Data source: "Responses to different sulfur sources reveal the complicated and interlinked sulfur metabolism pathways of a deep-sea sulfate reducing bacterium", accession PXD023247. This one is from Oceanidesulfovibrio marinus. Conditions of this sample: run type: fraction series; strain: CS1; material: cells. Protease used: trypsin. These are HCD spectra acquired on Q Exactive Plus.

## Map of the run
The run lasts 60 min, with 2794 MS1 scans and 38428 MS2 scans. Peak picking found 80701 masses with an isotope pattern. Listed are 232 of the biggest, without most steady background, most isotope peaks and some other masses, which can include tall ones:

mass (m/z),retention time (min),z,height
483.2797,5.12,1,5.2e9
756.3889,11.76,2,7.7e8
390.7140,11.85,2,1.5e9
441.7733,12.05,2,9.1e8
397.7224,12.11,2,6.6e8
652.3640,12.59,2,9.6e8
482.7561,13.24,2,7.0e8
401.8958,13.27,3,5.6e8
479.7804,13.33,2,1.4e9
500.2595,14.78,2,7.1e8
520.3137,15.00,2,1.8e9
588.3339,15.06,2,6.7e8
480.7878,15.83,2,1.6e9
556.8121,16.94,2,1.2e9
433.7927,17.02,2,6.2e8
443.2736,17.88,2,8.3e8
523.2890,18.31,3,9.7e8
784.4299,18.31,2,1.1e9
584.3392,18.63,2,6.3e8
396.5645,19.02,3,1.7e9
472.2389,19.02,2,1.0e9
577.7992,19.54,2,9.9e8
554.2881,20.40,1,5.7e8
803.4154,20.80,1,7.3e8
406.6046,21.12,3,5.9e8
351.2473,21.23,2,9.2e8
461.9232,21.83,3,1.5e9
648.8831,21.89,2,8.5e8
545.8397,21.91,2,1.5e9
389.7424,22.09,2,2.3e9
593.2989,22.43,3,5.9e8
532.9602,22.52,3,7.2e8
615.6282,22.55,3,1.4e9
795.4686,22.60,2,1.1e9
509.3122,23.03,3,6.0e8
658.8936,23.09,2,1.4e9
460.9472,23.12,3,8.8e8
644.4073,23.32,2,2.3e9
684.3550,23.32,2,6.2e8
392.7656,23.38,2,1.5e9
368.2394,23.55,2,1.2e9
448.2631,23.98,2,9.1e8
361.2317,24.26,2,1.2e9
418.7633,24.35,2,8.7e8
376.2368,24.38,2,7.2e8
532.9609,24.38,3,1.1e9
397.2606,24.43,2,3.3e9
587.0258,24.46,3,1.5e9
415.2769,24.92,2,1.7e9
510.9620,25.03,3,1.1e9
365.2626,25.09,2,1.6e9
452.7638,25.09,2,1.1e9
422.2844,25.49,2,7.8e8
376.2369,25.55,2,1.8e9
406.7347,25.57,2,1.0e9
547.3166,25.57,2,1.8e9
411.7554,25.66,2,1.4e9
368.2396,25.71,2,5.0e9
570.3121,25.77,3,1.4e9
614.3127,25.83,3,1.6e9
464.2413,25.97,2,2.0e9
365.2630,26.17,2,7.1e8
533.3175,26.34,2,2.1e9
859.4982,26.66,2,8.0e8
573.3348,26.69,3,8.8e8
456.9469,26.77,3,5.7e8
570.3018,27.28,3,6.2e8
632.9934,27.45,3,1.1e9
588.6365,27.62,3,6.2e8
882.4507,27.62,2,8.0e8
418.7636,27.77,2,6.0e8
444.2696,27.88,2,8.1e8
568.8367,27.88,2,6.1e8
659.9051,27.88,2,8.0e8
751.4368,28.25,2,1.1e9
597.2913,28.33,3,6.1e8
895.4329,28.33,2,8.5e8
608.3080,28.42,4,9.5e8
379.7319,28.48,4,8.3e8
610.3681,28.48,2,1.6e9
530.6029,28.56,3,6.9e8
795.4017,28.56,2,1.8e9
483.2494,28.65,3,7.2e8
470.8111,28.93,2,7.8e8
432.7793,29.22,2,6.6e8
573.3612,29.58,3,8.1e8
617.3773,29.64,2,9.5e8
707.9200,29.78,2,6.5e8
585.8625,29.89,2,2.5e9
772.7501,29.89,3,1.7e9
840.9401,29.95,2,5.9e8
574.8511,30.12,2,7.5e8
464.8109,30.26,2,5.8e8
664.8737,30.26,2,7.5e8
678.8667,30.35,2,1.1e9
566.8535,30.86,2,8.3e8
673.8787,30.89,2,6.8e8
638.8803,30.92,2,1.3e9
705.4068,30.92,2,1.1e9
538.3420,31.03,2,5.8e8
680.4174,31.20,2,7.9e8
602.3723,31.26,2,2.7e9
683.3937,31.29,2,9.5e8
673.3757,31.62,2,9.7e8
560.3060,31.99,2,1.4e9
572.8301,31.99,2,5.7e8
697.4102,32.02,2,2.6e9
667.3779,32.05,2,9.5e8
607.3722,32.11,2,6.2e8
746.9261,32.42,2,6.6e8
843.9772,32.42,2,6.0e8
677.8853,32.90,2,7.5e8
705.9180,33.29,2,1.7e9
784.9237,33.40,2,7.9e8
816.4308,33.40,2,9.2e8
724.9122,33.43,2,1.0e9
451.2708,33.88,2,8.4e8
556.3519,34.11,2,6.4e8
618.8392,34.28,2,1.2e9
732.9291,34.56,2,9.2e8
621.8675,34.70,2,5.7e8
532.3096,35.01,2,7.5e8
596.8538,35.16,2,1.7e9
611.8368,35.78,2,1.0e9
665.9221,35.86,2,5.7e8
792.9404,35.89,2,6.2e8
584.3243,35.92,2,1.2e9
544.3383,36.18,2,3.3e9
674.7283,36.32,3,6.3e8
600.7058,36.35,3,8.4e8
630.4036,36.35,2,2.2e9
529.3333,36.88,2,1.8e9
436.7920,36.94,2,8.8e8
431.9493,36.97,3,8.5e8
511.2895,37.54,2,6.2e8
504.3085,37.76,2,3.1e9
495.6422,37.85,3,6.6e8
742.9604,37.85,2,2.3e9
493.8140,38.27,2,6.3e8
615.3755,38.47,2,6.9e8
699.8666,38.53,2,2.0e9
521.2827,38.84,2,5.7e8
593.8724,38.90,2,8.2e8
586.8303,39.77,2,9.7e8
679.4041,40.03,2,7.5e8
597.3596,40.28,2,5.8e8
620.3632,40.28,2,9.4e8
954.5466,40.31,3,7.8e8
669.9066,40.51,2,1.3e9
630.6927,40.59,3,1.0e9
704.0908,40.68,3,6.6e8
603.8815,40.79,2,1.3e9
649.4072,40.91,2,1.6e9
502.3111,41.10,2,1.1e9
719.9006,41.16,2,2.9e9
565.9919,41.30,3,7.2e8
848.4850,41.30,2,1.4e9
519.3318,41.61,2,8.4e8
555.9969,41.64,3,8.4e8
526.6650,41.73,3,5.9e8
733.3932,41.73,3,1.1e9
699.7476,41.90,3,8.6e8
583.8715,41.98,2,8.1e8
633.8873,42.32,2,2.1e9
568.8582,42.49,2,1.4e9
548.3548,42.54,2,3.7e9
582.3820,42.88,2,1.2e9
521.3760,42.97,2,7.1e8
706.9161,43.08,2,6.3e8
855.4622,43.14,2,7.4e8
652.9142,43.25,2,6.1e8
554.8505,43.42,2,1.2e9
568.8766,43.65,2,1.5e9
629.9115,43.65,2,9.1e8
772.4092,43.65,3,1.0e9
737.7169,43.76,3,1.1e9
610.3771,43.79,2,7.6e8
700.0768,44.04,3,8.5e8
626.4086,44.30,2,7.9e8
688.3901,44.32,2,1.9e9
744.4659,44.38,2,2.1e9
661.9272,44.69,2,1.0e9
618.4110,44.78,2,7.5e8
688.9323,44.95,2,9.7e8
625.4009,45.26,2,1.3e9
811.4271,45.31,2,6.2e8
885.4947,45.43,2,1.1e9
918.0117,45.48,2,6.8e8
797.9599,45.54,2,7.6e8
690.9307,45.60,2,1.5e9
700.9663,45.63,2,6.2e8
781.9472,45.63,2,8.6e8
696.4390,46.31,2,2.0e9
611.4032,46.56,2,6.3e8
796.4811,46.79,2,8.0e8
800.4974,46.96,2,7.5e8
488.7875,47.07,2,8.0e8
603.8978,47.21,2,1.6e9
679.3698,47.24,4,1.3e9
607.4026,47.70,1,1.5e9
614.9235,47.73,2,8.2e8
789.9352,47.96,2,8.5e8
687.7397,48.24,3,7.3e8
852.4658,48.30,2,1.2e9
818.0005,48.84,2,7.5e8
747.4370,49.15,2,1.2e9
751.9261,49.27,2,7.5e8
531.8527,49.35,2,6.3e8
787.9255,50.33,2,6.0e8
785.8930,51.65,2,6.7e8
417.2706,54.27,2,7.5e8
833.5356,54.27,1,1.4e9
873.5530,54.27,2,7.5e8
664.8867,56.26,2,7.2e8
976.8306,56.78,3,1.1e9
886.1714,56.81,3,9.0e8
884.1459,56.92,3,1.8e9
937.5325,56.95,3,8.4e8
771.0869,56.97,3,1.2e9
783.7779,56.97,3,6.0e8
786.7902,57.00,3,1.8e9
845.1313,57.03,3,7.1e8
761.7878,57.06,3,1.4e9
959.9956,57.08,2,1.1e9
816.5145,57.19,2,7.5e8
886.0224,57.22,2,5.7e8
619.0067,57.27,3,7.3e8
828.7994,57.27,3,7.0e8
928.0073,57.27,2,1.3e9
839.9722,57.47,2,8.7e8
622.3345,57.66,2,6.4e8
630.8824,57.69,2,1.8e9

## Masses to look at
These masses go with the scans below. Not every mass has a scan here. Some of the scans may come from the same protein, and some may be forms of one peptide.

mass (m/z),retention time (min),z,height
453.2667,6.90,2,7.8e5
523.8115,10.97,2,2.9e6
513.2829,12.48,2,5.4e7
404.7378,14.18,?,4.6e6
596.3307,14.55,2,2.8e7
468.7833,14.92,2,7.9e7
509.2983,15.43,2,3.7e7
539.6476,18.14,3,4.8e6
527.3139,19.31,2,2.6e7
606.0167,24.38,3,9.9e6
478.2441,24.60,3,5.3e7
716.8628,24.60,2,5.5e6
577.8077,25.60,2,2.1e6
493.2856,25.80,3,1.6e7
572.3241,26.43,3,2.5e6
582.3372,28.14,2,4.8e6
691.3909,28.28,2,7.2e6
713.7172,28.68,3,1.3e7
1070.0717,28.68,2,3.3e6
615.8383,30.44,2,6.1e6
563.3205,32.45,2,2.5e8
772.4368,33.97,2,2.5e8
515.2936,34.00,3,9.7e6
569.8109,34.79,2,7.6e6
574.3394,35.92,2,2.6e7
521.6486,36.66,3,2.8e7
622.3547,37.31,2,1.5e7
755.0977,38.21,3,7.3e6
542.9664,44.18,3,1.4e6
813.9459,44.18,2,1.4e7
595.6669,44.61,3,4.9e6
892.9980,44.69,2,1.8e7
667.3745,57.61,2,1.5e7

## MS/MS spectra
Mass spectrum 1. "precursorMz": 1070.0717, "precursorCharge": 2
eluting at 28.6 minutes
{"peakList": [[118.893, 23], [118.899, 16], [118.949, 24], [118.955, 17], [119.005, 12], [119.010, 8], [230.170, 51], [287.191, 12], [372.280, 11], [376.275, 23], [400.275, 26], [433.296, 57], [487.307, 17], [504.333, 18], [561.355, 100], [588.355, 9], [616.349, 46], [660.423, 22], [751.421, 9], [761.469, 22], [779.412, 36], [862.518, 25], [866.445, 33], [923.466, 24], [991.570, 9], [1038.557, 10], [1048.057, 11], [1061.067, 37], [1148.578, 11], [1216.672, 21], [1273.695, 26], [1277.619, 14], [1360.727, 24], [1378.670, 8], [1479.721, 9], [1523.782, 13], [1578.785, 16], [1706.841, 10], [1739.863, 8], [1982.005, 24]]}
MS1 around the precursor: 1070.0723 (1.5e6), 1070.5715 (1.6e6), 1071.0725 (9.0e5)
What each peak is:
y4: 561.355
y2: 433.296
tag ion: 230.170
b4: 616.349
prec-H2O++: 1061.067
b5: 779.412
b6: 866.445
y11: 1273.695
b2: 400.275
y7: 862.518
y12: 1360.727
b7: 923.466
y1: 376.275
y5: 660.423
y6: 761.469
y10: 1216.672
y3: 504.333
b3: 487.307
b13: 1578.785
b10: 1277.619
y13: 1523.782
b1: 287.191
a2: 372.280
b9: 1148.578
b15: 1706.841
a4: 588.355
b12: 1479.721
a5: 751.421
b11: 1378.670
y15: 1739.863
Call: (+229.16)-GLSEYSGPQETTVGAGK(+229.16) (very strong, 99%)
Protein: BCCT family transporter (DQK91_16910, A0A6P1ZCM1)

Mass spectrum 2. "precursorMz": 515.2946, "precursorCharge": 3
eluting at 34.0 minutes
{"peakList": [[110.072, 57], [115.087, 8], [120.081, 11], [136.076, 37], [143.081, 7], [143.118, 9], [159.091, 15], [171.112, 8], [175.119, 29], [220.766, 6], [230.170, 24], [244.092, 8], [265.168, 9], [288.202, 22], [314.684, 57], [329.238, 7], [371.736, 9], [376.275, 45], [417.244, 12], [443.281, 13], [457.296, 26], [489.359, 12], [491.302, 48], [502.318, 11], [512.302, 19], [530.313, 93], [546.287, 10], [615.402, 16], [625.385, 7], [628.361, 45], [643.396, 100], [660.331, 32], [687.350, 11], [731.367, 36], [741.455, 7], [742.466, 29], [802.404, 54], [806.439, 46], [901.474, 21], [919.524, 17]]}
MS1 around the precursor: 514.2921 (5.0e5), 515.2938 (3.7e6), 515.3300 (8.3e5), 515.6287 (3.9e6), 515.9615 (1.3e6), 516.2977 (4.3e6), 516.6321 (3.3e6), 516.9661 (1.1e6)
What each peak is:
b4: 643.396
b3: 530.313
y7: 802.404
y6: 731.367
y5: 660.331
b5: 742.466
y1: 175.119
tag ion: 230.170
y2: 288.202
y8: 901.474
b3-H2O: 512.302
a4: 615.402
b2: 443.281
y3: 417.244
a3: 502.318
y4: 546.287
int(VA-CO): 143.118
int(AA-CO): 115.087
int(VA): 171.112
int(NE): 244.092
b1: 329.238
b4-H2O: 625.385
int(AA): 143.081
Call: (+229.16)-VNSLVAANEELR (very strong, 99%)
Protein: DUF6651 domain-containing protein (E8L03_00410, A0ABX6NA59)

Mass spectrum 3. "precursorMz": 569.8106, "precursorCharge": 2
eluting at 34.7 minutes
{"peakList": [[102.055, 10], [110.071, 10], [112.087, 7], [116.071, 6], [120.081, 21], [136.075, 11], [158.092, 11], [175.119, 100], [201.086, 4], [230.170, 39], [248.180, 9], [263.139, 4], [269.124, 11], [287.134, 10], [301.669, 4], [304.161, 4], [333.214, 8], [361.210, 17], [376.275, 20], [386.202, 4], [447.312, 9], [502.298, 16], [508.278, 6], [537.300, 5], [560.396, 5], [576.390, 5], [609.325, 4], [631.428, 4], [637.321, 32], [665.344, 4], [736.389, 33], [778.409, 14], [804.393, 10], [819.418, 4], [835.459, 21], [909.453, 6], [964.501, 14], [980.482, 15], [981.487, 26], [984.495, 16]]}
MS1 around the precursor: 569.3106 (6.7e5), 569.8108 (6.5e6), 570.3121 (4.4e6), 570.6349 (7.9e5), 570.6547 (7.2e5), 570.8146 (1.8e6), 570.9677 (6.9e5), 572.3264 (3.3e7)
What each peak is:
y1: 175.119
tag ion: 230.170
b4: 736.389
b3: 637.321
b5: 835.459
immonium F: 120.081
b1: 361.210
y4: 502.298
b6: 964.501
y6: 778.409
y1-NH3: 158.092
immonium E: 102.055
y2-NH3: 287.134
a1: 333.214
immonium R-NH3: 112.087
b2: 508.278
y3-NH3: 386.202
y2: 304.161
a3: 609.325
Call: (+229.16)-MFEVVER (very strong, 99%)
Protein: AlgX/AlgJ SGNH hydrolase-like domain-containing protein (E8L03_18115, A0ABX6NM70)

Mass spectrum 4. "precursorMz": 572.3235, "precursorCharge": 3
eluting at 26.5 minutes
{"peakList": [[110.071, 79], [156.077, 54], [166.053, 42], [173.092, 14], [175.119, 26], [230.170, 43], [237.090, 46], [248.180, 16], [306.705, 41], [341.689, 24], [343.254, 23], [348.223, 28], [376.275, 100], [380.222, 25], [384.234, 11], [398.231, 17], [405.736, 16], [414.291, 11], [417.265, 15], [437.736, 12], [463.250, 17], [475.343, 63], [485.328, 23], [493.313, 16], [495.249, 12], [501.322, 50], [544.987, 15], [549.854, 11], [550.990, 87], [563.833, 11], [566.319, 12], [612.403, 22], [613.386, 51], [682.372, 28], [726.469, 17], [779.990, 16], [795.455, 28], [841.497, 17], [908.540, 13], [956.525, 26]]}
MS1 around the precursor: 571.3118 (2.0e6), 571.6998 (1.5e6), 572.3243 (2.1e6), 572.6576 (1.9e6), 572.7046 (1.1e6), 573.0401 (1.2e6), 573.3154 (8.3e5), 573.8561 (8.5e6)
What each peak is:
y1: 376.275
prec-CH4SO+++: 550.990
immonium H: 110.071
y2: 475.343
b4: 613.386
tag ion: 230.170
y3++: 306.705
y4-CH4SO++: 348.223
b7: 956.525
y4++: 380.222
b1: 343.254
b3: 485.328
y3: 612.403
b6: 841.497
b5: 726.469
y6-CH4SO++: 463.250
y5-CH4SO++: 405.736
y5++: 437.736
y6++: 495.249
prec-H2O+++: 566.319
b2: 414.291
Call: (+229.16)-IAAQIN(+0.98)DM(+15.99)HVK(+229.16) (very strong, 99%)
Protein: Cupin domain-containing protein (DQK91_14155, A0A6P1ZG01)

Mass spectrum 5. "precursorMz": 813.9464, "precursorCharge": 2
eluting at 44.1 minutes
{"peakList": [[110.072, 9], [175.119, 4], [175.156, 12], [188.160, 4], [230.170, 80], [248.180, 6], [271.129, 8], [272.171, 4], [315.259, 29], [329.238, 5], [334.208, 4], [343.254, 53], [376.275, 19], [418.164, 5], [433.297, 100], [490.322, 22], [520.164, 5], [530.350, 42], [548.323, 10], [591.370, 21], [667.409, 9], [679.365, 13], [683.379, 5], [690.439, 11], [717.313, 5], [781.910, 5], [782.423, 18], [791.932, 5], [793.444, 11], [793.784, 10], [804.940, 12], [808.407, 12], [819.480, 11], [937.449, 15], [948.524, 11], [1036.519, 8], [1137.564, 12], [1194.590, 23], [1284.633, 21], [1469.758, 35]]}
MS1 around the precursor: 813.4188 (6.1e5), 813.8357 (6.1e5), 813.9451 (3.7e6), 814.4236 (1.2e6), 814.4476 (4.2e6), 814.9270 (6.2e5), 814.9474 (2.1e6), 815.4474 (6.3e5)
What each peak is:
y2: 433.297
tag ion: 230.170
b1: 343.254
a1: 315.259
b8: 1194.590
b2: 490.322
y9: 1284.633
b3: 591.370
y1: 376.275
y6: 937.449
y4: 679.365
prec-H2O++: 804.940
y5: 808.407
y8: 1137.564
b4: 690.439
b5: 819.480
b6: 948.524
y3: 548.323
y7: 1036.519
Call: (+229.16)-IFTVEEMDGK(+229.16) (very strong, 99%)
Protein: DUF6651 domain-containing protein (E8L03_00410, A0ABX6NA59)

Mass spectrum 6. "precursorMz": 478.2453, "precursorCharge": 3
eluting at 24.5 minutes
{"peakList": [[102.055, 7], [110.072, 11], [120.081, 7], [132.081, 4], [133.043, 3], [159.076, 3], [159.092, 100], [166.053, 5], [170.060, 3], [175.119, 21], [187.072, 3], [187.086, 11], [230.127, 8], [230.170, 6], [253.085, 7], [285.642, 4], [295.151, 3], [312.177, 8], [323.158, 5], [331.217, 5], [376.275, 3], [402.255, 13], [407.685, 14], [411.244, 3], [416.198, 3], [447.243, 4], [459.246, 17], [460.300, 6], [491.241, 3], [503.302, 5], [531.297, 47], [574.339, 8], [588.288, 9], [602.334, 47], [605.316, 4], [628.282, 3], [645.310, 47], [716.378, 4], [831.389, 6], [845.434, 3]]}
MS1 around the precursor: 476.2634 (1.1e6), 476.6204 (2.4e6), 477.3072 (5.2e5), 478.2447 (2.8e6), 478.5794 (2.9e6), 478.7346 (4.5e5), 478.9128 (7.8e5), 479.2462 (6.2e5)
What each peak is:
immonium W: 159.092
b3: 531.297
y5: 645.310
b4: 602.334
y1: 175.119
y3: 459.246
y6-NH3++: 407.685
b2: 402.255
immonium H: 110.072
y4: 588.288
a4: 574.339
y2: 312.177
y3++: 230.127
immonium E: 102.055
immonium F: 120.081
y6: 831.389
tag ion: 230.170
y5++: 323.158
b1: 331.217
a3: 503.302
y4-H2O++: 285.642
y5-NH3: 628.282
int(GE): 187.072
y6++: 416.198
y2-NH3: 295.151
int(GE-CO): 159.076
b6: 845.434
Call: (+229.16)-TAEAWGEFHR (very strong, 99%)
Protein: Elongation factor G (fusA, A0A6P1ZMF2)

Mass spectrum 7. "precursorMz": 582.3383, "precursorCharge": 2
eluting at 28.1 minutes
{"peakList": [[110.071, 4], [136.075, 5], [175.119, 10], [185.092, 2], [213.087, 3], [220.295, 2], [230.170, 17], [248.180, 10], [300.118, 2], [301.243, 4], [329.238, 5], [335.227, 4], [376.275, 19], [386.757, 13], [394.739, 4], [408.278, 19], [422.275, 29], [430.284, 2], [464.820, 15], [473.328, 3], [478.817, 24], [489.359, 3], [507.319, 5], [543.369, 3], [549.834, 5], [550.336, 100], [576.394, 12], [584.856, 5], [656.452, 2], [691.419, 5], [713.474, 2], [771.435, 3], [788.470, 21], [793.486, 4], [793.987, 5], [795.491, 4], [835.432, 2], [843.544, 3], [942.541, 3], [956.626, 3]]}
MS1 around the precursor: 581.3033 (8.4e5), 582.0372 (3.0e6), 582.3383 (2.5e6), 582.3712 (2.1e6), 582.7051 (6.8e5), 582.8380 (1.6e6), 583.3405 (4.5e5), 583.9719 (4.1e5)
What each peak is:
prec-CH4SO++: 550.336
tag ion: 230.170
y1: 175.119
b1: 329.238
a1: 301.243
y7-CH4SO: 771.435
b3: 543.369
b4: 656.452
y7: 835.432
b2: 430.284
b5: 713.474
Call: (+229.16)-VTIIGM(+15.99)ER (strong, 90%)
Protein: Elongation factor G (fusA, A0A6P1ZMF2)
Looks chimeric with: (+229.16)-K(+229.16)ANALPDSIK(+229.16) (3+, m/z 582.04): y1 376.275, y2 489.359, y3 576.394, y4 691.419, y5 788.470, b4 843.544, b5 956.626

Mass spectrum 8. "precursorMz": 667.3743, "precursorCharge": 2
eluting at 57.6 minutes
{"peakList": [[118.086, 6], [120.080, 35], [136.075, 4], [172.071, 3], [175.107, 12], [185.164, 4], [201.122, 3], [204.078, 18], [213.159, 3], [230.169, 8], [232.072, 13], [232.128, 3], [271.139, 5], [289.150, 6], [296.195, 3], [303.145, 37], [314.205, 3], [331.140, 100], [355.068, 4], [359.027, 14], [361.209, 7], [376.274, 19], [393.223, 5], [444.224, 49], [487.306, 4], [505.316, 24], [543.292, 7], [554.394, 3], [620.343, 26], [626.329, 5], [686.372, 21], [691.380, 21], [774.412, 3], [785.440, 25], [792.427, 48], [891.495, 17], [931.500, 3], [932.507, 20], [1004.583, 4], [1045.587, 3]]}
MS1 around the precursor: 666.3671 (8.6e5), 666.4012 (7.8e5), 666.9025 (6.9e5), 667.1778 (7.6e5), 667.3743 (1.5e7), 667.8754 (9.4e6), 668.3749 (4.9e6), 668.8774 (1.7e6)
What each peak is:
immonium F: 120.080
b5: 785.440
b4: 686.372
b6: 932.507
y2: 175.107
tag ion: 230.169
b1: 361.209
y1: 118.086
y4: 289.150
y4-H2O: 271.139
y3: 232.128
b7: 1045.587
int(GGG): 172.071
Call: (+229.16)-MPLDVFLGGGV (very strong, 99%)
Protein: DUF115 domain-containing protein (E8L03_09010, A0ABX6NEL1)

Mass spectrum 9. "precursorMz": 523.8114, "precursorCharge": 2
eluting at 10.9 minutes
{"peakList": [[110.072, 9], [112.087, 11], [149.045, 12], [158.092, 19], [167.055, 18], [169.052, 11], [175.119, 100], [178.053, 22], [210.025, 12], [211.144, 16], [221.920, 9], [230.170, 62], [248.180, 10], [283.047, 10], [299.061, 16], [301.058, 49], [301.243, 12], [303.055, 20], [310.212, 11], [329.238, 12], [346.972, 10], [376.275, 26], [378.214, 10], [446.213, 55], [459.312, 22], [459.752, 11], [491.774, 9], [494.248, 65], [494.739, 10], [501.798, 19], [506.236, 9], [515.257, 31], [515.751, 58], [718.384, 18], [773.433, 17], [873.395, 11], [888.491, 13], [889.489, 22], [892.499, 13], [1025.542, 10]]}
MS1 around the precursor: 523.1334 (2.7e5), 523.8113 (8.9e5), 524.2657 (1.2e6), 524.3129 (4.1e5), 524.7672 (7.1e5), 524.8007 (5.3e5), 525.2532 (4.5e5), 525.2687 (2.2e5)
What each peak is:
y1: 175.119
tag ion: 230.170
y1-NH3: 158.092
y7: 718.384
b6: 773.433
b1: 329.238
a1: 301.243
immonium R-NH3: 112.087
Call: (+229.16)-VGQGTTVR (weak, 55%)
Protein: histidine kinase (DQK91_03305, A0A6P1ZMQ7), if the peptide is right

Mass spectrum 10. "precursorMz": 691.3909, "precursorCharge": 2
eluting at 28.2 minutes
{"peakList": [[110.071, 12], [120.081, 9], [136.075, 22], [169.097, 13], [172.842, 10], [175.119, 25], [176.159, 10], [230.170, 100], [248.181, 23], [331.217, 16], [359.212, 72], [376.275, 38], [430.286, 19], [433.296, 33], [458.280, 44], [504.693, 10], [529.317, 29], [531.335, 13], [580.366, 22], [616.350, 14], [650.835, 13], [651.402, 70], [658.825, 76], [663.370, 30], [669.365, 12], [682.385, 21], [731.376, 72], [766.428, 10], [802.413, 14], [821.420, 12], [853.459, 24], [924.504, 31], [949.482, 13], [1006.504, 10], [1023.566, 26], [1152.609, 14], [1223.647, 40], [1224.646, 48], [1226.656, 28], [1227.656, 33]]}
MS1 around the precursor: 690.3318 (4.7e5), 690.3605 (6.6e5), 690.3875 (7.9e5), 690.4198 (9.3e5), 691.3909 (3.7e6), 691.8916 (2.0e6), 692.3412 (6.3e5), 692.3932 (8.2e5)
What each peak is:
tag ion: 230.170
b1: 359.212
b5: 731.376
y4: 651.402
b2: 458.280
y1: 376.275
y2: 433.296
y7: 924.504
b3: 529.317
y8: 1023.566
y6: 853.459
y3: 580.366
prec-H2O++: 682.385
a2: 430.286
a1: 331.217
b6: 802.413
b4: 616.350
b7: 949.482
b8: 1006.504
y5: 766.428
immonium F: 120.081
Call: (+229.16)-EVASDAFGK(+229.16) (very strong, 99%)
Protein: Tetratricopeptide repeat protein (E8L03_17435, A0ABX6NIX5)

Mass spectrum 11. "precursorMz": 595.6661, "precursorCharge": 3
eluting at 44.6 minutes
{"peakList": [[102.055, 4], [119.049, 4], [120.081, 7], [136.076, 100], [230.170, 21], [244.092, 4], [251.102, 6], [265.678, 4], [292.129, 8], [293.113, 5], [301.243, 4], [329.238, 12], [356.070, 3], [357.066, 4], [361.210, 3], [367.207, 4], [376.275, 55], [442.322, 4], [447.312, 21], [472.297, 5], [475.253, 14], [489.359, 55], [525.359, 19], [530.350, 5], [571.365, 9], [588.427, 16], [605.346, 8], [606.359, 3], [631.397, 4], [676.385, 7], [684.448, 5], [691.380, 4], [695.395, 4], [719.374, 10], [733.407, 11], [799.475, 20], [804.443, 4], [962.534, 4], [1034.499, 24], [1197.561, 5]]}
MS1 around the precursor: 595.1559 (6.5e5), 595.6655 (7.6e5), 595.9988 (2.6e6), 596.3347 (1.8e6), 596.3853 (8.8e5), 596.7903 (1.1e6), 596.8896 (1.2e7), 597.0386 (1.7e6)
What each peak is:
immonium Y: 136.076
y1: 376.275
y2: 489.359
b8: 1034.499
tag ion: 230.170
y3: 588.427
b1: 329.238
b5: 733.407
b3: 605.346
b4: 676.385
immonium F: 120.081
b9: 1197.561
immonium E: 102.055
a1: 301.243
b6: 804.443
int(GAD): 244.092
Call: (+229.16)-VFEAGADDYVLK(+229.16) (very strong, 99%)
Protein: Response regulator transcription factor (E8L03_19590, A0ABX6NJY2)

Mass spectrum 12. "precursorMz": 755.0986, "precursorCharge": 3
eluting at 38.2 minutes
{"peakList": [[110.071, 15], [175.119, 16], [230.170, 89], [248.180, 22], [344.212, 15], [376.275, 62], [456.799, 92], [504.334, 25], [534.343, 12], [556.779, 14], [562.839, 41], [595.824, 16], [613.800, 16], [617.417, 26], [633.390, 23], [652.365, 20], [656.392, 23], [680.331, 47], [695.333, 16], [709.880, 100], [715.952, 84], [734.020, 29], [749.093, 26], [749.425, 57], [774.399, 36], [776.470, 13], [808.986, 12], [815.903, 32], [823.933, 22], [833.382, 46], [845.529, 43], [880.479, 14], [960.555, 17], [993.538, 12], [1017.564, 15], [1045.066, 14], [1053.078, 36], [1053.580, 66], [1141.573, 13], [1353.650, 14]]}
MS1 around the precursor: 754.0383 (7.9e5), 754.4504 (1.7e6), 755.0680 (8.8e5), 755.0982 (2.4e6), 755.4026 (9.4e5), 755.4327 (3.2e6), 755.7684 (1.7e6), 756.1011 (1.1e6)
What each peak is:
b9++: 709.880
tag ion: 230.170
y8++: 715.952
y1: 376.275
prec-NH3+++: 749.425
b6: 833.382
y5: 845.529
b10++: 774.399
prec-H2O+++: 749.093
y3: 617.417
y2: 504.334
b11++: 823.933
b8++: 652.365
y6: 960.555
b7++: 595.824
b1: 344.212
b12++: 880.479
y10++: 808.986
Call: (+229.16)-NSSEADK(+229.16)LDEVLQK(+229.16) (very strong, 99%)
Protein: Elongation factor G (fusA, A0A6P1ZMF2)

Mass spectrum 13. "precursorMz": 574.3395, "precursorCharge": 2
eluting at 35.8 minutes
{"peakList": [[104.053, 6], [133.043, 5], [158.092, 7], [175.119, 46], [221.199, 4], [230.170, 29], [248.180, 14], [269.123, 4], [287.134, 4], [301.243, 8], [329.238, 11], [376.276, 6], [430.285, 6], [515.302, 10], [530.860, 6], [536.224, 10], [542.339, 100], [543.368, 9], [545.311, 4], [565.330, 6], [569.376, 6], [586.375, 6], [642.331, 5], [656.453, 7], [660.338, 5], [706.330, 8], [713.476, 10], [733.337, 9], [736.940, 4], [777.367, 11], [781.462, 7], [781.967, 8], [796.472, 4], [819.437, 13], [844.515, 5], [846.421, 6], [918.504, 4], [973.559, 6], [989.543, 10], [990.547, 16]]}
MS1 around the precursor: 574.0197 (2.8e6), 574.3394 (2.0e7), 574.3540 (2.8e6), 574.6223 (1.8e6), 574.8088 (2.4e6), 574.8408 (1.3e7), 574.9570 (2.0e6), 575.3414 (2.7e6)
Relative to scan 7, this peptide measures about 16.00 Da lighter. Shared peaks include scan 7's b1, b2, b3, b4, b5 and y1. Shifted by that mass: scan 7's y7 to 819.437.
What each peak is:
y1: 175.119
tag ion: 230.170
y7: 819.437
b1: 329.238
b5: 713.476
b3: 543.368
a1: 301.243
y1-NH3: 158.092
b4: 656.453
prec-H2O++: 565.330
b2: 430.285
b7: 973.559
immonium M: 104.053
b6: 844.515
y2-NH3: 287.134
Call: (+229.16)-VTIIGMER (very strong, 99%)
Protein: Elongation factor G (fusA, A0A6P1ZMF2)
Looks chimeric with: (+229.16)-DEVC(+57.02)LVAGIGC(+57.02)SGR (3+, m/z 574.62): y5 536.224, y7 706.330, b4 733.337, y8 777.367, b5 846.421

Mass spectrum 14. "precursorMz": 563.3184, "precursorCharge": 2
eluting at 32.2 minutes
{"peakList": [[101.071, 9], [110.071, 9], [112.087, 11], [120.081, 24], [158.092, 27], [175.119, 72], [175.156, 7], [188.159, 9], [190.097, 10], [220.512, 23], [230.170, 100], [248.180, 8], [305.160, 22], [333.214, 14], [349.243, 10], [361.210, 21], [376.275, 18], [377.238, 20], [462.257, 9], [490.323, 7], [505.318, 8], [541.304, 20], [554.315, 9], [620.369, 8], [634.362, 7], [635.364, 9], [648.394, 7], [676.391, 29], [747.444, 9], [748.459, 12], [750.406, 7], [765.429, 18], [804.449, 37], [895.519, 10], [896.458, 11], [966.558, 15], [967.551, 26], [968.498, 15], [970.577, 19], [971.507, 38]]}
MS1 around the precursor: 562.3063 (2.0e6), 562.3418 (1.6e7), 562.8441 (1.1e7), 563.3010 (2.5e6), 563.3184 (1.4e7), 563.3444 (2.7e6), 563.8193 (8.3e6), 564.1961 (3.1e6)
What each peak is:
tag ion: 230.170
y1: 175.119
b5: 804.449
b4: 676.391
y1-NH3: 158.092
immonium F: 120.081
y2-NH3: 305.160
b1: 361.210
y6: 765.429
a1: 333.214
immonium R-NH3: 112.087
b2: 462.257
prec-H2O++: 554.315
immonium Q: 101.071
a4: 648.394
Call: (+229.16)-MTTIQFR (very strong, 98%)
Protein: Response regulator transcription factor (E8L03_19590, A0ABX6NJY2)

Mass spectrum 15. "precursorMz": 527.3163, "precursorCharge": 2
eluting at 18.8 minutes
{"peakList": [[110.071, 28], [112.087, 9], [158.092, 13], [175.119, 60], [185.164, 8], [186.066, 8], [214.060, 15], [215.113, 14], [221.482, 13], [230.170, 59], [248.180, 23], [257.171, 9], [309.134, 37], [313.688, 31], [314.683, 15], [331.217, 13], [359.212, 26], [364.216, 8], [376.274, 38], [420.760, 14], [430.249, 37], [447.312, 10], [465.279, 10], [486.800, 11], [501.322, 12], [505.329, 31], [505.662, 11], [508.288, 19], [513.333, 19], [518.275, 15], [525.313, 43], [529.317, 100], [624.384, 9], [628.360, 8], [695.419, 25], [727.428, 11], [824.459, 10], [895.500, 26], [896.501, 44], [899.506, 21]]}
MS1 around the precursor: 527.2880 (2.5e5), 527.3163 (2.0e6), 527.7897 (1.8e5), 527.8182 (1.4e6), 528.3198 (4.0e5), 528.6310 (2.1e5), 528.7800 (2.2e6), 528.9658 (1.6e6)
What each peak is:
b3: 529.317
y1: 175.119
tag ion: 230.170
y5: 525.313
b2: 430.249
b1: 359.212
y7: 695.419
y5-NH3: 508.288
y2-NH3: 215.113
a1: 331.217
y1-NH3: 158.092
a3: 501.322
immonium R-NH3: 112.087
y6: 624.384
Call: (+229.16)-EAVPPVGR (very strong, 98%)
Protein: Elongation factor G (fusA, A0A6P1ZMF2)

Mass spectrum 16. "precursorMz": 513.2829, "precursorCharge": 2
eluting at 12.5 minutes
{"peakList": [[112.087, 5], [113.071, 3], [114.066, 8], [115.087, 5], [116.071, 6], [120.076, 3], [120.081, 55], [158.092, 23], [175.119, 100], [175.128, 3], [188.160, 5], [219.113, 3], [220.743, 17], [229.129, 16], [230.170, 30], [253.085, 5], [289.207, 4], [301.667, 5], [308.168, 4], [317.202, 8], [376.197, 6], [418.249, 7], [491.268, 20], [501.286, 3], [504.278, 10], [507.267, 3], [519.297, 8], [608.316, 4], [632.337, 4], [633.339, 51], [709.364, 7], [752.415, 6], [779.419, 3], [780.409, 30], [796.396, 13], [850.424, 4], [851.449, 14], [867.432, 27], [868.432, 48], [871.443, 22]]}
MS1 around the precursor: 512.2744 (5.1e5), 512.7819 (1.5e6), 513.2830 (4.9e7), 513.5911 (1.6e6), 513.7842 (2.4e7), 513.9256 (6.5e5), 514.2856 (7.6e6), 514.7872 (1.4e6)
What each peak is:
y1: 175.119
immonium F: 120.081
b4: 633.339
b5: 780.409
tag ion: 230.170
y1-NH3: 158.092
y2-NH3: 229.129
b6: 851.449
prec-H2O++: 504.278
b1: 317.202
b3: 519.297
b2: 418.249
y6: 709.364
y3-NH3: 376.197
a5: 752.415
immonium R-NH3: 112.087
y5: 608.316
a1: 289.207
b3-H2O: 501.286
y4: 507.267
int(FA): 219.113
Call: (+229.16)-STTNFAR (very strong, 99%)
Protein: histidine kinase (DQK91_03305, A0A6P1ZMQ7)

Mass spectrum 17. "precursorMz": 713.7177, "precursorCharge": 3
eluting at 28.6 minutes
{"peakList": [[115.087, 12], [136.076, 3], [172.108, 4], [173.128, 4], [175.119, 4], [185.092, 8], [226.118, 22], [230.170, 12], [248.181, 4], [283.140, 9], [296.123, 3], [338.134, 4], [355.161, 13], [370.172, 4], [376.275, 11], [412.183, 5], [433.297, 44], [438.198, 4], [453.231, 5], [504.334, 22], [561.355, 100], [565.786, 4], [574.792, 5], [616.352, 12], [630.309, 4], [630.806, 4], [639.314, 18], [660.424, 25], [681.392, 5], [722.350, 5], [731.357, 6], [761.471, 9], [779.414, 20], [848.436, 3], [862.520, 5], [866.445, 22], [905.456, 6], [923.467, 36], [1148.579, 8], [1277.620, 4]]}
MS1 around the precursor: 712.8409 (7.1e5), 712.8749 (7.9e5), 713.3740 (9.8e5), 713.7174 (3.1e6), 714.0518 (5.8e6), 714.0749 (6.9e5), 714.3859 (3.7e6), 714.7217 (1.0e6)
Same neutral mass as scan 1, at another charge and at about the same time. The peaks in common include that scan's b10, y1, y2, y3, y4, y5, y6 and y7.
What each peak is:
y4: 561.355
y2: 433.297
b7: 923.467
y5: 660.424
b6: 866.445
int(PQ): 226.118
y3: 504.334
b5: 779.414
int(PQE): 355.161
b4: 616.352
tag ion: 230.170
y1: 376.275
y6: 761.471
int(GPQ): 283.140
b9: 1148.579
b7-H2O: 905.456
y7: 862.520
int(GPQE): 412.183
b10: 1277.620
int(SGPQ): 370.172
b6-H2O: 848.436
immonium Y: 136.076
Call: (+229.16)-GLSEYSGPQETTVGAGK(+229.16) (very strong, 99%)
Protein: BCCT family transporter (DQK91_16910, A0A6P1ZCM1)

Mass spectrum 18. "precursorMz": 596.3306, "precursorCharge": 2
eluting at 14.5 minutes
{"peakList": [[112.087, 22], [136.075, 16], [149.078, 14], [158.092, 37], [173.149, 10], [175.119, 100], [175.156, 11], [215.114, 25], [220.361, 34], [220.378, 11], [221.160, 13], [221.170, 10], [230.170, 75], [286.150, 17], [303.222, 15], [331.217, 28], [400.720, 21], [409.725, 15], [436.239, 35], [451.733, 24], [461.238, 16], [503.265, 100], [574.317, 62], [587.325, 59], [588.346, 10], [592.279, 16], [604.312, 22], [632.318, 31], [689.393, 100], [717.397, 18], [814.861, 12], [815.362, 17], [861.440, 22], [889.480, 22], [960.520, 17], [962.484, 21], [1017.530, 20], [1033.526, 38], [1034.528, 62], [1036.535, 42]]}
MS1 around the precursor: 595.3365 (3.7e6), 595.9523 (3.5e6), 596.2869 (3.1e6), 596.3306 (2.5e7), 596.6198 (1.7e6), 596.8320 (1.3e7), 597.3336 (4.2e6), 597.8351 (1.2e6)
What each peak is:
b3: 503.265
y7: 689.393
y1: 175.119
tag ion: 230.170
prec-H2O++: 587.325
y1-NH3: 158.092
b1: 331.217
y2-NH3: 215.114
y9: 861.440
b7: 889.480
b4: 604.312
immonium R-NH3: 112.087
b5: 717.397
b8: 960.520
y3-NH3: 286.150
a1: 303.222
y6: 588.346
Call: (+229.16)-TGDTLTAAGR (very strong, 99%)
Protein: Elongation factor G (fusA, A0A6P1ZMF2)

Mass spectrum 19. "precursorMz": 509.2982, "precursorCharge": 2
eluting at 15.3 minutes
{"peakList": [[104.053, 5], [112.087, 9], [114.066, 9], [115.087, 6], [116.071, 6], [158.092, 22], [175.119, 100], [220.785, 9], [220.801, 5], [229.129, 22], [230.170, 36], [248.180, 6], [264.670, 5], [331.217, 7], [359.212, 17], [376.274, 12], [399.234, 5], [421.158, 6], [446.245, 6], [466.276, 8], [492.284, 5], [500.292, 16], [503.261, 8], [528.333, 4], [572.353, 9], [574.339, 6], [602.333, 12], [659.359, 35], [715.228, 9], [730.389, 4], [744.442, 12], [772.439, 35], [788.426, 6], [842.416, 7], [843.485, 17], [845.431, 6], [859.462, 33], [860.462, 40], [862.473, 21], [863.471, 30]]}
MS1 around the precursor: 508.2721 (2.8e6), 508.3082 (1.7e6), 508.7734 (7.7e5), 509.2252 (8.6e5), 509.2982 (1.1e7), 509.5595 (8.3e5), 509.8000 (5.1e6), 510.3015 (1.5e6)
What each peak is:
y1: 175.119
tag ion: 230.170
b6: 772.439
b5: 659.359
y2-NH3: 229.129
y1-NH3: 158.092
b1: 359.212
prec-H2O++: 500.292
a6: 744.442
b4: 602.333
y6: 572.353
immonium R-NH3: 112.087
b3: 503.261
a1: 331.217
a4: 574.339
b2: 446.245
y4-NH3: 399.234
Call: (+229.16)-ESGVGLAR (very strong, 99%)
Protein: Tetratricopeptide repeat protein (E8L03_17435, A0ABX6NIX5)

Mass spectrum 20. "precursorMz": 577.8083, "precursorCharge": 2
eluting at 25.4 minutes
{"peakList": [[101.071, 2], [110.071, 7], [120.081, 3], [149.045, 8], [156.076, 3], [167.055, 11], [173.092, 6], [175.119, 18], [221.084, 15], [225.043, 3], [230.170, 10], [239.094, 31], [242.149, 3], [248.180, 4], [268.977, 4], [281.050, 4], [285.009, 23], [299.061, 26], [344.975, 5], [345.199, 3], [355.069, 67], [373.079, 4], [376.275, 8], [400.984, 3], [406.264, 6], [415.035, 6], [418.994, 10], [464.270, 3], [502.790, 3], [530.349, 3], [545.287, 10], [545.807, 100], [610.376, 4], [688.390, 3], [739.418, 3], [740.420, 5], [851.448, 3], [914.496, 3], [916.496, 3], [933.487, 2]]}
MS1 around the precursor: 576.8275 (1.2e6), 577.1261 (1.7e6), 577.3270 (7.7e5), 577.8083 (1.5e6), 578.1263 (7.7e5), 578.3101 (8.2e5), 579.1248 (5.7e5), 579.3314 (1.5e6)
What each peak is:
prec-CH4SO++: 545.807
y1: 175.119
tag ion: 230.170
b4-CH4SO: 688.390
b5: 851.448
b6-CH4SO: 916.496
immonium F: 120.081
Call: (+229.16)-M(+15.99)FEVVER (very weak, 35%)
Protein: AlgX/AlgJ SGNH hydrolase-like domain-containing protein (E8L03_18115, A0ABX6NM70), if the peptide is right

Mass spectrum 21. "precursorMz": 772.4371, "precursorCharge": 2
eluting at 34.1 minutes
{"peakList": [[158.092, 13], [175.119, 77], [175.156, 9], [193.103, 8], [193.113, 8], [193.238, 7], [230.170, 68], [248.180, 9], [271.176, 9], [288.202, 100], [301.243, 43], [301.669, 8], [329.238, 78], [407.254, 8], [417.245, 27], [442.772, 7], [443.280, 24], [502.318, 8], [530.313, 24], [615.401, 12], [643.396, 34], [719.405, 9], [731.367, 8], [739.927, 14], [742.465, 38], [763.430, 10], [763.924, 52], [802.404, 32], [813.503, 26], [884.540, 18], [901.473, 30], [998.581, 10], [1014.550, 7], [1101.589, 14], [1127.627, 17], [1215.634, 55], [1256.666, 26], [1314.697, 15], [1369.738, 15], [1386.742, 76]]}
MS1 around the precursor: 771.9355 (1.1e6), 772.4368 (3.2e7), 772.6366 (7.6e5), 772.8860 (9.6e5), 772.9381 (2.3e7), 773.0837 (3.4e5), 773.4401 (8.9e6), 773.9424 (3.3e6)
The same neutral mass as scan 2, in a different charge state and at about the same time. The peaks in common include scan 2's b4, b5, y1, y2, y3, y6, y7 and y8.
What each peak is:
y2: 288.202
b1: 329.238
y1: 175.119
tag ion: 230.170
y11: 1215.634
prec-NH3++: 763.924
a1: 301.243
b5: 742.465
b4: 643.396
y7: 802.404
y8: 901.473
y3: 417.245
b10: 1256.666
b6: 813.503
b2: 443.280
b3: 530.313
b7: 884.540
b9: 1127.627
b11: 1369.738
y10: 1101.589
y1-NH3: 158.092
a4: 615.401
prec-H2O++: 763.430
b8: 998.581
y2-NH3: 271.176
a3: 502.318
y6: 731.367
y9: 1014.550
Call: (+229.16)-VNSLVAANEELR (very strong, 99%)
Protein: DUF6651 domain-containing protein (E8L03_00410, A0ABX6NA59)

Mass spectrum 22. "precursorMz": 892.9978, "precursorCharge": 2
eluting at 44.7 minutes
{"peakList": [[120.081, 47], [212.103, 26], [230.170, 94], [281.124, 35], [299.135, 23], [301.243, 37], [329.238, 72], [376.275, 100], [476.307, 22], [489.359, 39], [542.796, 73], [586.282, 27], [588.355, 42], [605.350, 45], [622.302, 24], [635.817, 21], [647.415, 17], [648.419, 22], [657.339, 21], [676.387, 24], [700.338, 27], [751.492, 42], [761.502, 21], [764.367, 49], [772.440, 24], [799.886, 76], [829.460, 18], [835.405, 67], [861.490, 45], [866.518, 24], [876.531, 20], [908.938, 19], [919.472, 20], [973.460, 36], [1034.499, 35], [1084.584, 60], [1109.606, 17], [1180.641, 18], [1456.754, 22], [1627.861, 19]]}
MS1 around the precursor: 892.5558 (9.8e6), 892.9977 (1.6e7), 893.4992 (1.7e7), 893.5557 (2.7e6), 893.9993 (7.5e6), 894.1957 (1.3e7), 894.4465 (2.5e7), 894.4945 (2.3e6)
Same neutral mass as scan 11, in a different charge state and at about the same time. Recurring here: that scan's b1, b3, b4, b8, y1 and y2.
What each peak is:
y1: 376.275
tag ion: 230.170
b1: 329.238
immonium F: 120.081
b3: 605.350
y4: 751.492
y2: 489.359
a1: 301.243
b8: 1034.499
b4: 676.387
y5: 866.518
y11: 1456.754
b2: 476.307
b7: 919.472
y9: 1180.641
y8: 1109.606
Call: (+229.16)-VFEAGADDYVLK(+229.16) (very strong, 99%)
Protein: Response regulator transcription factor (E8L03_19590, A0ABX6NJY2)

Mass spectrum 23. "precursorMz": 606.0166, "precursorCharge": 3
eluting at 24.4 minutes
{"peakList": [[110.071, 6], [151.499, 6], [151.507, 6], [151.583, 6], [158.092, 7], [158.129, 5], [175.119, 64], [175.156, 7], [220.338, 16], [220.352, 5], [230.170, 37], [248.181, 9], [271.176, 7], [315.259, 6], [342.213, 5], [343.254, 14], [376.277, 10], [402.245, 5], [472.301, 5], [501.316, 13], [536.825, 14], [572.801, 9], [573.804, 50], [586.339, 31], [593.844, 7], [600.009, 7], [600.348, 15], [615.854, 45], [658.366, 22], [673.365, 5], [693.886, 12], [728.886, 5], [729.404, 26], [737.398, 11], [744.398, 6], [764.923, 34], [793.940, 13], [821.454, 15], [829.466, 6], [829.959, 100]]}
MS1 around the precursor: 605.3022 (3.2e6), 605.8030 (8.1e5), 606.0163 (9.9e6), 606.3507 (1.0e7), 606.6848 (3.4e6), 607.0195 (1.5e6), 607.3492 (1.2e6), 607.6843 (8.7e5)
What each peak is:
y1: 175.119
y9++: 615.854
tag ion: 230.170
b10++: 764.923
b3: 586.339
b9++: 729.404
b7++: 658.366
prec-H2O+++ iso1: 600.348
b5++: 536.825
b1: 343.254
y5: 501.316
b8++: 693.886
y11++: 737.398
y2-NH3: 271.176
prec-H2O+++: 600.009
y1-NH3: 158.092
b6++: 593.844
y7: 744.398
a1: 315.259
y11-NH3++: 728.886
b4++: 472.301
y3-NH3: 342.213
y10++: 673.365
Call: (+229.16)-LQDK(+229.16)ENEAAALR (very strong, 99%)
Protein: DUF6651 domain-containing protein (E8L03_00410, A0ABX6NA59)

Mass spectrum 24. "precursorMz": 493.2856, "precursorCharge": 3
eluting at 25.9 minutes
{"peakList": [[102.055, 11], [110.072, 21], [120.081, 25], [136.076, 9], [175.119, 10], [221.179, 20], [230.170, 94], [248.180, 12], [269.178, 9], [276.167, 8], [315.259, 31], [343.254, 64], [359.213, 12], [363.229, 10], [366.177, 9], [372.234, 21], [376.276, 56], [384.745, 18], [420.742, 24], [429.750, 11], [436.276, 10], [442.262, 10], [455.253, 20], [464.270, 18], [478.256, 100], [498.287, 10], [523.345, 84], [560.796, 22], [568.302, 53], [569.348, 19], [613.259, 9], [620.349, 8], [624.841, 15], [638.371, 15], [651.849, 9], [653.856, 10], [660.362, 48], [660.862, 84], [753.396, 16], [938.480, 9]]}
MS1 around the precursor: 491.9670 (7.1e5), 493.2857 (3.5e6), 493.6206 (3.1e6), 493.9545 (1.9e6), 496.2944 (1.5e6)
What each peak is:
b6++: 478.256
tag ion: 230.170
y2: 523.345
b1: 343.254
y1: 376.276
y7++: 568.302
a1: 315.259
immonium F: 120.081
b5++: 420.742
y5++: 455.253
b3: 569.348
y4: 753.396
y3: 638.371
immonium E: 102.055
b4++: 363.229
b6-NH3: 938.480
int(PERDD): 613.259
Call: (+229.16)-IPERDDFK(+229.16) (very strong, 99%)
Protein: AlgX/AlgJ SGNH hydrolase-like domain-containing protein (E8L03_18115, A0ABX6NM70)

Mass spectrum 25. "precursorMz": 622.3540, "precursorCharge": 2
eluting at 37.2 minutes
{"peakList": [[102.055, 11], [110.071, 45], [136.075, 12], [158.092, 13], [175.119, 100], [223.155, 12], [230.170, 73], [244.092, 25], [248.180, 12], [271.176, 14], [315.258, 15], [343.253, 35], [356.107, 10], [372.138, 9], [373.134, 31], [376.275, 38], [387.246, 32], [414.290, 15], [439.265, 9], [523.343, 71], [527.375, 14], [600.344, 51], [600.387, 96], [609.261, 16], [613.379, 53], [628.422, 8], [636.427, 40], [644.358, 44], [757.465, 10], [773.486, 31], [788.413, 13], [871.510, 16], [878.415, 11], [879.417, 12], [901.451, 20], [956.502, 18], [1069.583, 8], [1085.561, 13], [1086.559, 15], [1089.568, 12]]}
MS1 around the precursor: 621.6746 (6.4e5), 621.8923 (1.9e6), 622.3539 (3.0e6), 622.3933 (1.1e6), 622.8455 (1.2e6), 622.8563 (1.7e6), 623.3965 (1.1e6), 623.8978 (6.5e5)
What each peak is:
y1: 175.119
tag ion: 230.170
y6: 600.344
b3: 644.358
b1: 343.253
y8: 901.451
b7: 956.502
a1: 315.258
y2-NH3: 271.176
b5: 788.413
y1-NH3: 158.092
y4-NH3: 439.265
b8: 1069.583
Call: (+229.16)-LWDGSPAIR (very strong, 99%)
Protein: Tetratricopeptide repeat protein (E8L03_17435, A0ABX6NIX5)

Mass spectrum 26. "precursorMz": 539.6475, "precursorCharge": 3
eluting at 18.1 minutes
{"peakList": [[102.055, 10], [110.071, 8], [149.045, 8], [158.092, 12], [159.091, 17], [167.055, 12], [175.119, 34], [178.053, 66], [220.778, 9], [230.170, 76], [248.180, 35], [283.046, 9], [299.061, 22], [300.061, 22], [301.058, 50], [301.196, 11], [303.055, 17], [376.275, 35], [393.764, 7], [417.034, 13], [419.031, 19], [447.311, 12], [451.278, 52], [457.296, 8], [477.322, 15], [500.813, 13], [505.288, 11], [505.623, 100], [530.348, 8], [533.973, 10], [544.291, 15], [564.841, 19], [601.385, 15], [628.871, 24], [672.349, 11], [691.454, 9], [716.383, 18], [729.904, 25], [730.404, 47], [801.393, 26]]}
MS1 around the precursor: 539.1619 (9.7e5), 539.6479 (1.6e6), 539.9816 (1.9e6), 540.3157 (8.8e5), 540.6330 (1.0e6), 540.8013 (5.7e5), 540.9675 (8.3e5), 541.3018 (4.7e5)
What each peak is:
tag ion: 230.170
b4++: 451.278
y1: 175.119
b7++: 628.871
b6++: 564.841
y5: 716.383
immonium W: 159.091
b5++: 500.813
y1-NH3: 158.092
prec-NH3+++: 533.973
b3++: 393.764
Call: (+229.16)-K(+229.16)AQDVQQWR (very strong, 99%)
Protein: Tetratricopeptide repeat protein (E8L03_17435, A0ABX6NIX5)

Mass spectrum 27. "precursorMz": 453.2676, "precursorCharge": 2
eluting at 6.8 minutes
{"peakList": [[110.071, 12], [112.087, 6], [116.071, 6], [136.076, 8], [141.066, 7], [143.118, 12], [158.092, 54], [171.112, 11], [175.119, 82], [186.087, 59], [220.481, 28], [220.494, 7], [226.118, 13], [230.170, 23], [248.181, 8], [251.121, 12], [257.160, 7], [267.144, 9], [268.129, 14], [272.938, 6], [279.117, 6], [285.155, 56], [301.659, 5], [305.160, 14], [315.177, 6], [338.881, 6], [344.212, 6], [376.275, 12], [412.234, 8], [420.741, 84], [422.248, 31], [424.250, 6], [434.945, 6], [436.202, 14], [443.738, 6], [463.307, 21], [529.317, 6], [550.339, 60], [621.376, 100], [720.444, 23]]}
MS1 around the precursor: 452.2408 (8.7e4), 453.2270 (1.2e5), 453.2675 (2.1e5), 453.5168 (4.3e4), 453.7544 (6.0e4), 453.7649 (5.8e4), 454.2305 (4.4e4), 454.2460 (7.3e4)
What each peak is:
y4: 621.376
y3: 550.339
b2: 186.087
b3: 285.155
a2: 158.092
tag ion: 230.170
y5: 720.444
y2: 463.307
b3-NH3: 268.129
y1: 376.275
int(AV-CO): 143.118
int(AV): 171.112
b3-H2O: 267.144
a3: 257.160
Call: NAVASSK(+229.16) (very strong, 98%)
Protein: DUF6651 domain-containing protein (E8L03_00410, A0ABX6NA59)

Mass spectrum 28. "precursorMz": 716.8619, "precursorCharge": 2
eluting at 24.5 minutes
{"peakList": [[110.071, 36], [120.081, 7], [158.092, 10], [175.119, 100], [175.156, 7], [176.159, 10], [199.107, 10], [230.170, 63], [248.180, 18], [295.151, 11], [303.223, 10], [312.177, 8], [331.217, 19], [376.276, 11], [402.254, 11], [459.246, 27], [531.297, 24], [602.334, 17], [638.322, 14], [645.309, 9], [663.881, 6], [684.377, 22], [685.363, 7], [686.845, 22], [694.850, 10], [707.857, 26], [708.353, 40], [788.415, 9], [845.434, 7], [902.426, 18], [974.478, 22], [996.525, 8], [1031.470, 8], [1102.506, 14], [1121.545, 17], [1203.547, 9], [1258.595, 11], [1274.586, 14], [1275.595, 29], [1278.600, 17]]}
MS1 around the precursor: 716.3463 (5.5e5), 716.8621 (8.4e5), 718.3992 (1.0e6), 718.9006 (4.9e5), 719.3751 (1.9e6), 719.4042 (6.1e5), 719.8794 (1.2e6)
The same neutral mass as scan 6, in a different charge state and at about the same time. Shared peaks include that scan's b2, b3, b4, b6, y1, y2, y3 and y5.
What each peak is:
y1: 175.119
tag ion: 230.170
prec-NH3++: 708.353
immonium H: 110.071
y3: 459.246
prec-H2O++: 707.857
b3: 531.297
b7: 974.478
b1: 331.217
y7: 902.426
b4: 602.334
b8: 1121.545
y9: 1102.506
b2: 402.254
y2-NH3: 295.151
b9: 1258.595
a1: 303.223
y1-NH3: 158.092
y5: 645.309
b5: 788.415
y2: 312.177
y8: 1031.470
immonium F: 120.081
b6: 845.434
Call: (+229.16)-TAEAWGEFHR (very strong, 99%)
Protein: Elongation factor G (fusA, A0A6P1ZMF2)

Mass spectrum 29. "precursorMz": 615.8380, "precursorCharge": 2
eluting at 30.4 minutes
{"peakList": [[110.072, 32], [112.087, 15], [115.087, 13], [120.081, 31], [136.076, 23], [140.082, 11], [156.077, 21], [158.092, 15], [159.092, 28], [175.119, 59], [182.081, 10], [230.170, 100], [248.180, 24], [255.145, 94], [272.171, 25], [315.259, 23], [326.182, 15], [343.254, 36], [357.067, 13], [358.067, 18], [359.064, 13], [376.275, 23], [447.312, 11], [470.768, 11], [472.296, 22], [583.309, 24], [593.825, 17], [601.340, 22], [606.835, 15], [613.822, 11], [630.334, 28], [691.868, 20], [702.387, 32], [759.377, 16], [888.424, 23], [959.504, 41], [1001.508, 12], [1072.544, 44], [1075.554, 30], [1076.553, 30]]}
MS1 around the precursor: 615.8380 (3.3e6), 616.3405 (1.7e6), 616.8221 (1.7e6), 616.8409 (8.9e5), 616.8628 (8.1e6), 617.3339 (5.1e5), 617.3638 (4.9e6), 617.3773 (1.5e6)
What each peak is:
tag ion: 230.170
y2-NH3: 255.145
y1: 175.119
b6: 959.504
b1: 343.254
b4: 702.387
y5: 630.334
immonium W: 159.092
y2: 272.171
a1: 315.259
y7: 888.424
b2: 472.296
b3: 601.340
y6: 759.377
immonium R-NH3: 112.087
y3-NH3: 326.182
y1-NH3: 158.092
prec-H2O++: 606.835
Call: (+229.16)-IEETWAPR (very strong, 99%)
Protein: Cupin domain-containing protein (DQK91_14155, A0A6P1ZG01)

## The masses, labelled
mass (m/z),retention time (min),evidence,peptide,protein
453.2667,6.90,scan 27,NAVASSK(+229.16),DUF6651 domain-containing protein (A0ABX6NA59)
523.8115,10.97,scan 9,(+229.16)-VGQGTTVR (uncertain),"histidine kinase (A0A6P1ZMQ7), if the peptide is right"
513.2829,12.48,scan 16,(+229.16)-STTNFAR,histidine kinase (A0A6P1ZMQ7)
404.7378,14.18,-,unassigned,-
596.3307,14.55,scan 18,(+229.16)-TGDTLTAAGR,fusA
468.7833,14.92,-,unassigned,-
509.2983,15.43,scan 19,(+229.16)-ESGVGLAR,Tetratricopeptide repeat protein (A0ABX6NIX5)
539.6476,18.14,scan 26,(+229.16)-K(+229.16)AQDVQQWR,Tetratricopeptide repeat protein (A0ABX6NIX5)
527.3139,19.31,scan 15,(+229.16)-EAVPPVGR,fusA
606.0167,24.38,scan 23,(+229.16)-LQDK(+229.16)ENEAAALR,DUF6651 domain-containing protein (A0ABX6NA59)
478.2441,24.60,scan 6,(+229.16)-TAEAWGEFHR,fusA
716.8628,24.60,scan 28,(+229.16)-TAEAWGEFHR,fusA
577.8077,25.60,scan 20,(+229.16)-M(+15.99)FEVVER (only a guess),"AlgX/AlgJ SGNH hydrolase-like domain-containing protein (A0ABX6NM70), if the peptide is right"
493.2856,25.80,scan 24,(+229.16)-IPERDDFK(+229.16),AlgX/AlgJ SGNH hydrolase-like domain-containing protein (A0ABX6NM70)
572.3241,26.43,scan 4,(+229.16)-IAAQIN(+0.98)DM(+15.99)HVK(+229.16),Cupin domain-containing protein (A0A6P1ZG01)
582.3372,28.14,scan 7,(+229.16)-VTIIGM(+15.99)ER,fusA
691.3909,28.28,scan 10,(+229.16)-EVASDAFGK(+229.16),Tetratricopeptide repeat protein (A0ABX6NIX5)
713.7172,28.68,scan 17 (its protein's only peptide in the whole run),(+229.16)-GLSEYSGPQETTVGAGK(+229.16),BCCT family transporter (A0A6P1ZCM1) (rests on one peptide)
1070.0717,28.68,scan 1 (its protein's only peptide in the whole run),(+229.16)-GLSEYSGPQETTVGAGK(+229.16),BCCT family transporter (A0A6P1ZCM1) (rests on one peptide)
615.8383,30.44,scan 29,(+229.16)-IEETWAPR,Cupin domain-containing protein (A0A6P1ZG01)
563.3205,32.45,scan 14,(+229.16)-MTTIQFR,Response regulator transcription factor (A0ABX6NJY2)
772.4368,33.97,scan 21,(+229.16)-VNSLVAANEELR,DUF6651 domain-containing protein (A0ABX6NA59)
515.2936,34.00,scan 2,(+229.16)-VNSLVAANEELR,DUF6651 domain-containing protein (A0ABX6NA59)
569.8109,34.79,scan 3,(+229.16)-MFEVVER,AlgX/AlgJ SGNH hydrolase-like domain-containing protein (A0ABX6NM70)
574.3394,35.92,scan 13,(+229.16)-VTIIGMER,fusA
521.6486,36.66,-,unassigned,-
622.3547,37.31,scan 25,(+229.16)-LWDGSPAIR,Tetratricopeptide repeat protein (A0ABX6NIX5)
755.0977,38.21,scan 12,(+229.16)-NSSEADK(+229.16)LDEVLQK(+229.16),fusA
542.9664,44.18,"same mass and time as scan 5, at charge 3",(+229.16)-IFTVEEMDGK(+229.16),DUF6651 domain-containing protein (A0ABX6NA59)
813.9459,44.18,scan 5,(+229.16)-IFTVEEMDGK(+229.16),DUF6651 domain-containing protein (A0ABX6NA59)
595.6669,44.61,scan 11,(+229.16)-VFEAGADDYVLK(+229.16),Response regulator transcription factor (A0ABX6NJY2)
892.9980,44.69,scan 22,(+229.16)-VFEAGADDYVLK(+229.16),Response regulator transcription factor (A0ABX6NJY2)
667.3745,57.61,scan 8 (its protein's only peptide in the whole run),(+229.16)-MPLDVFLGGGV,DUF115 domain-containing protein (A0ABX6NEL1) (rests on one peptide)

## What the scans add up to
- Scans 2, 5, 21, 23 and 27: 4 peptides of DUF6651 domain-containing protein (E8L03_00410, A0ABX6NA59). These scans cover residues 34-45, 48-59, 114-120 and 140-149 of its 239 residues.
- Scans 3 and 24: 2 peptides of AlgX/AlgJ SGNH hydrolase-like domain-containing protein (E8L03_18115, A0ABX6NM70). These scans cover residues 258-265 and 361-367 of its 379 residues. Scan 20 may belong here too.
- Scans 4 and 29: 2 peptides of Cupin domain-containing protein (DQK91_14155, A0A6P1ZG01). These scans cover residues 13-31 of its 118 residues.
- Scans 6, 7, 12, 13, 15, 18 and 28: 5 peptides of Elongation factor G (fusA, A0A6P1ZMF2). These scans cover residues 287-294, 387-396, 418-431, 491-500 and 566-573 of its 683 residues.
- Scans 10, 19, 25 and 26: 4 peptides of Tetratricopeptide repeat protein (E8L03_17435, A0ABX6NIX5). These scans cover residues 604-611, 806-814, 831-839 and 1050-1058 of its 1097 residues.
- Scans 11, 14 and 22: 2 peptides of Response regulator transcription factor (E8L03_19590, A0ABX6NJY2). These scans cover residues 1-7 and 216-227 of its 355 residues.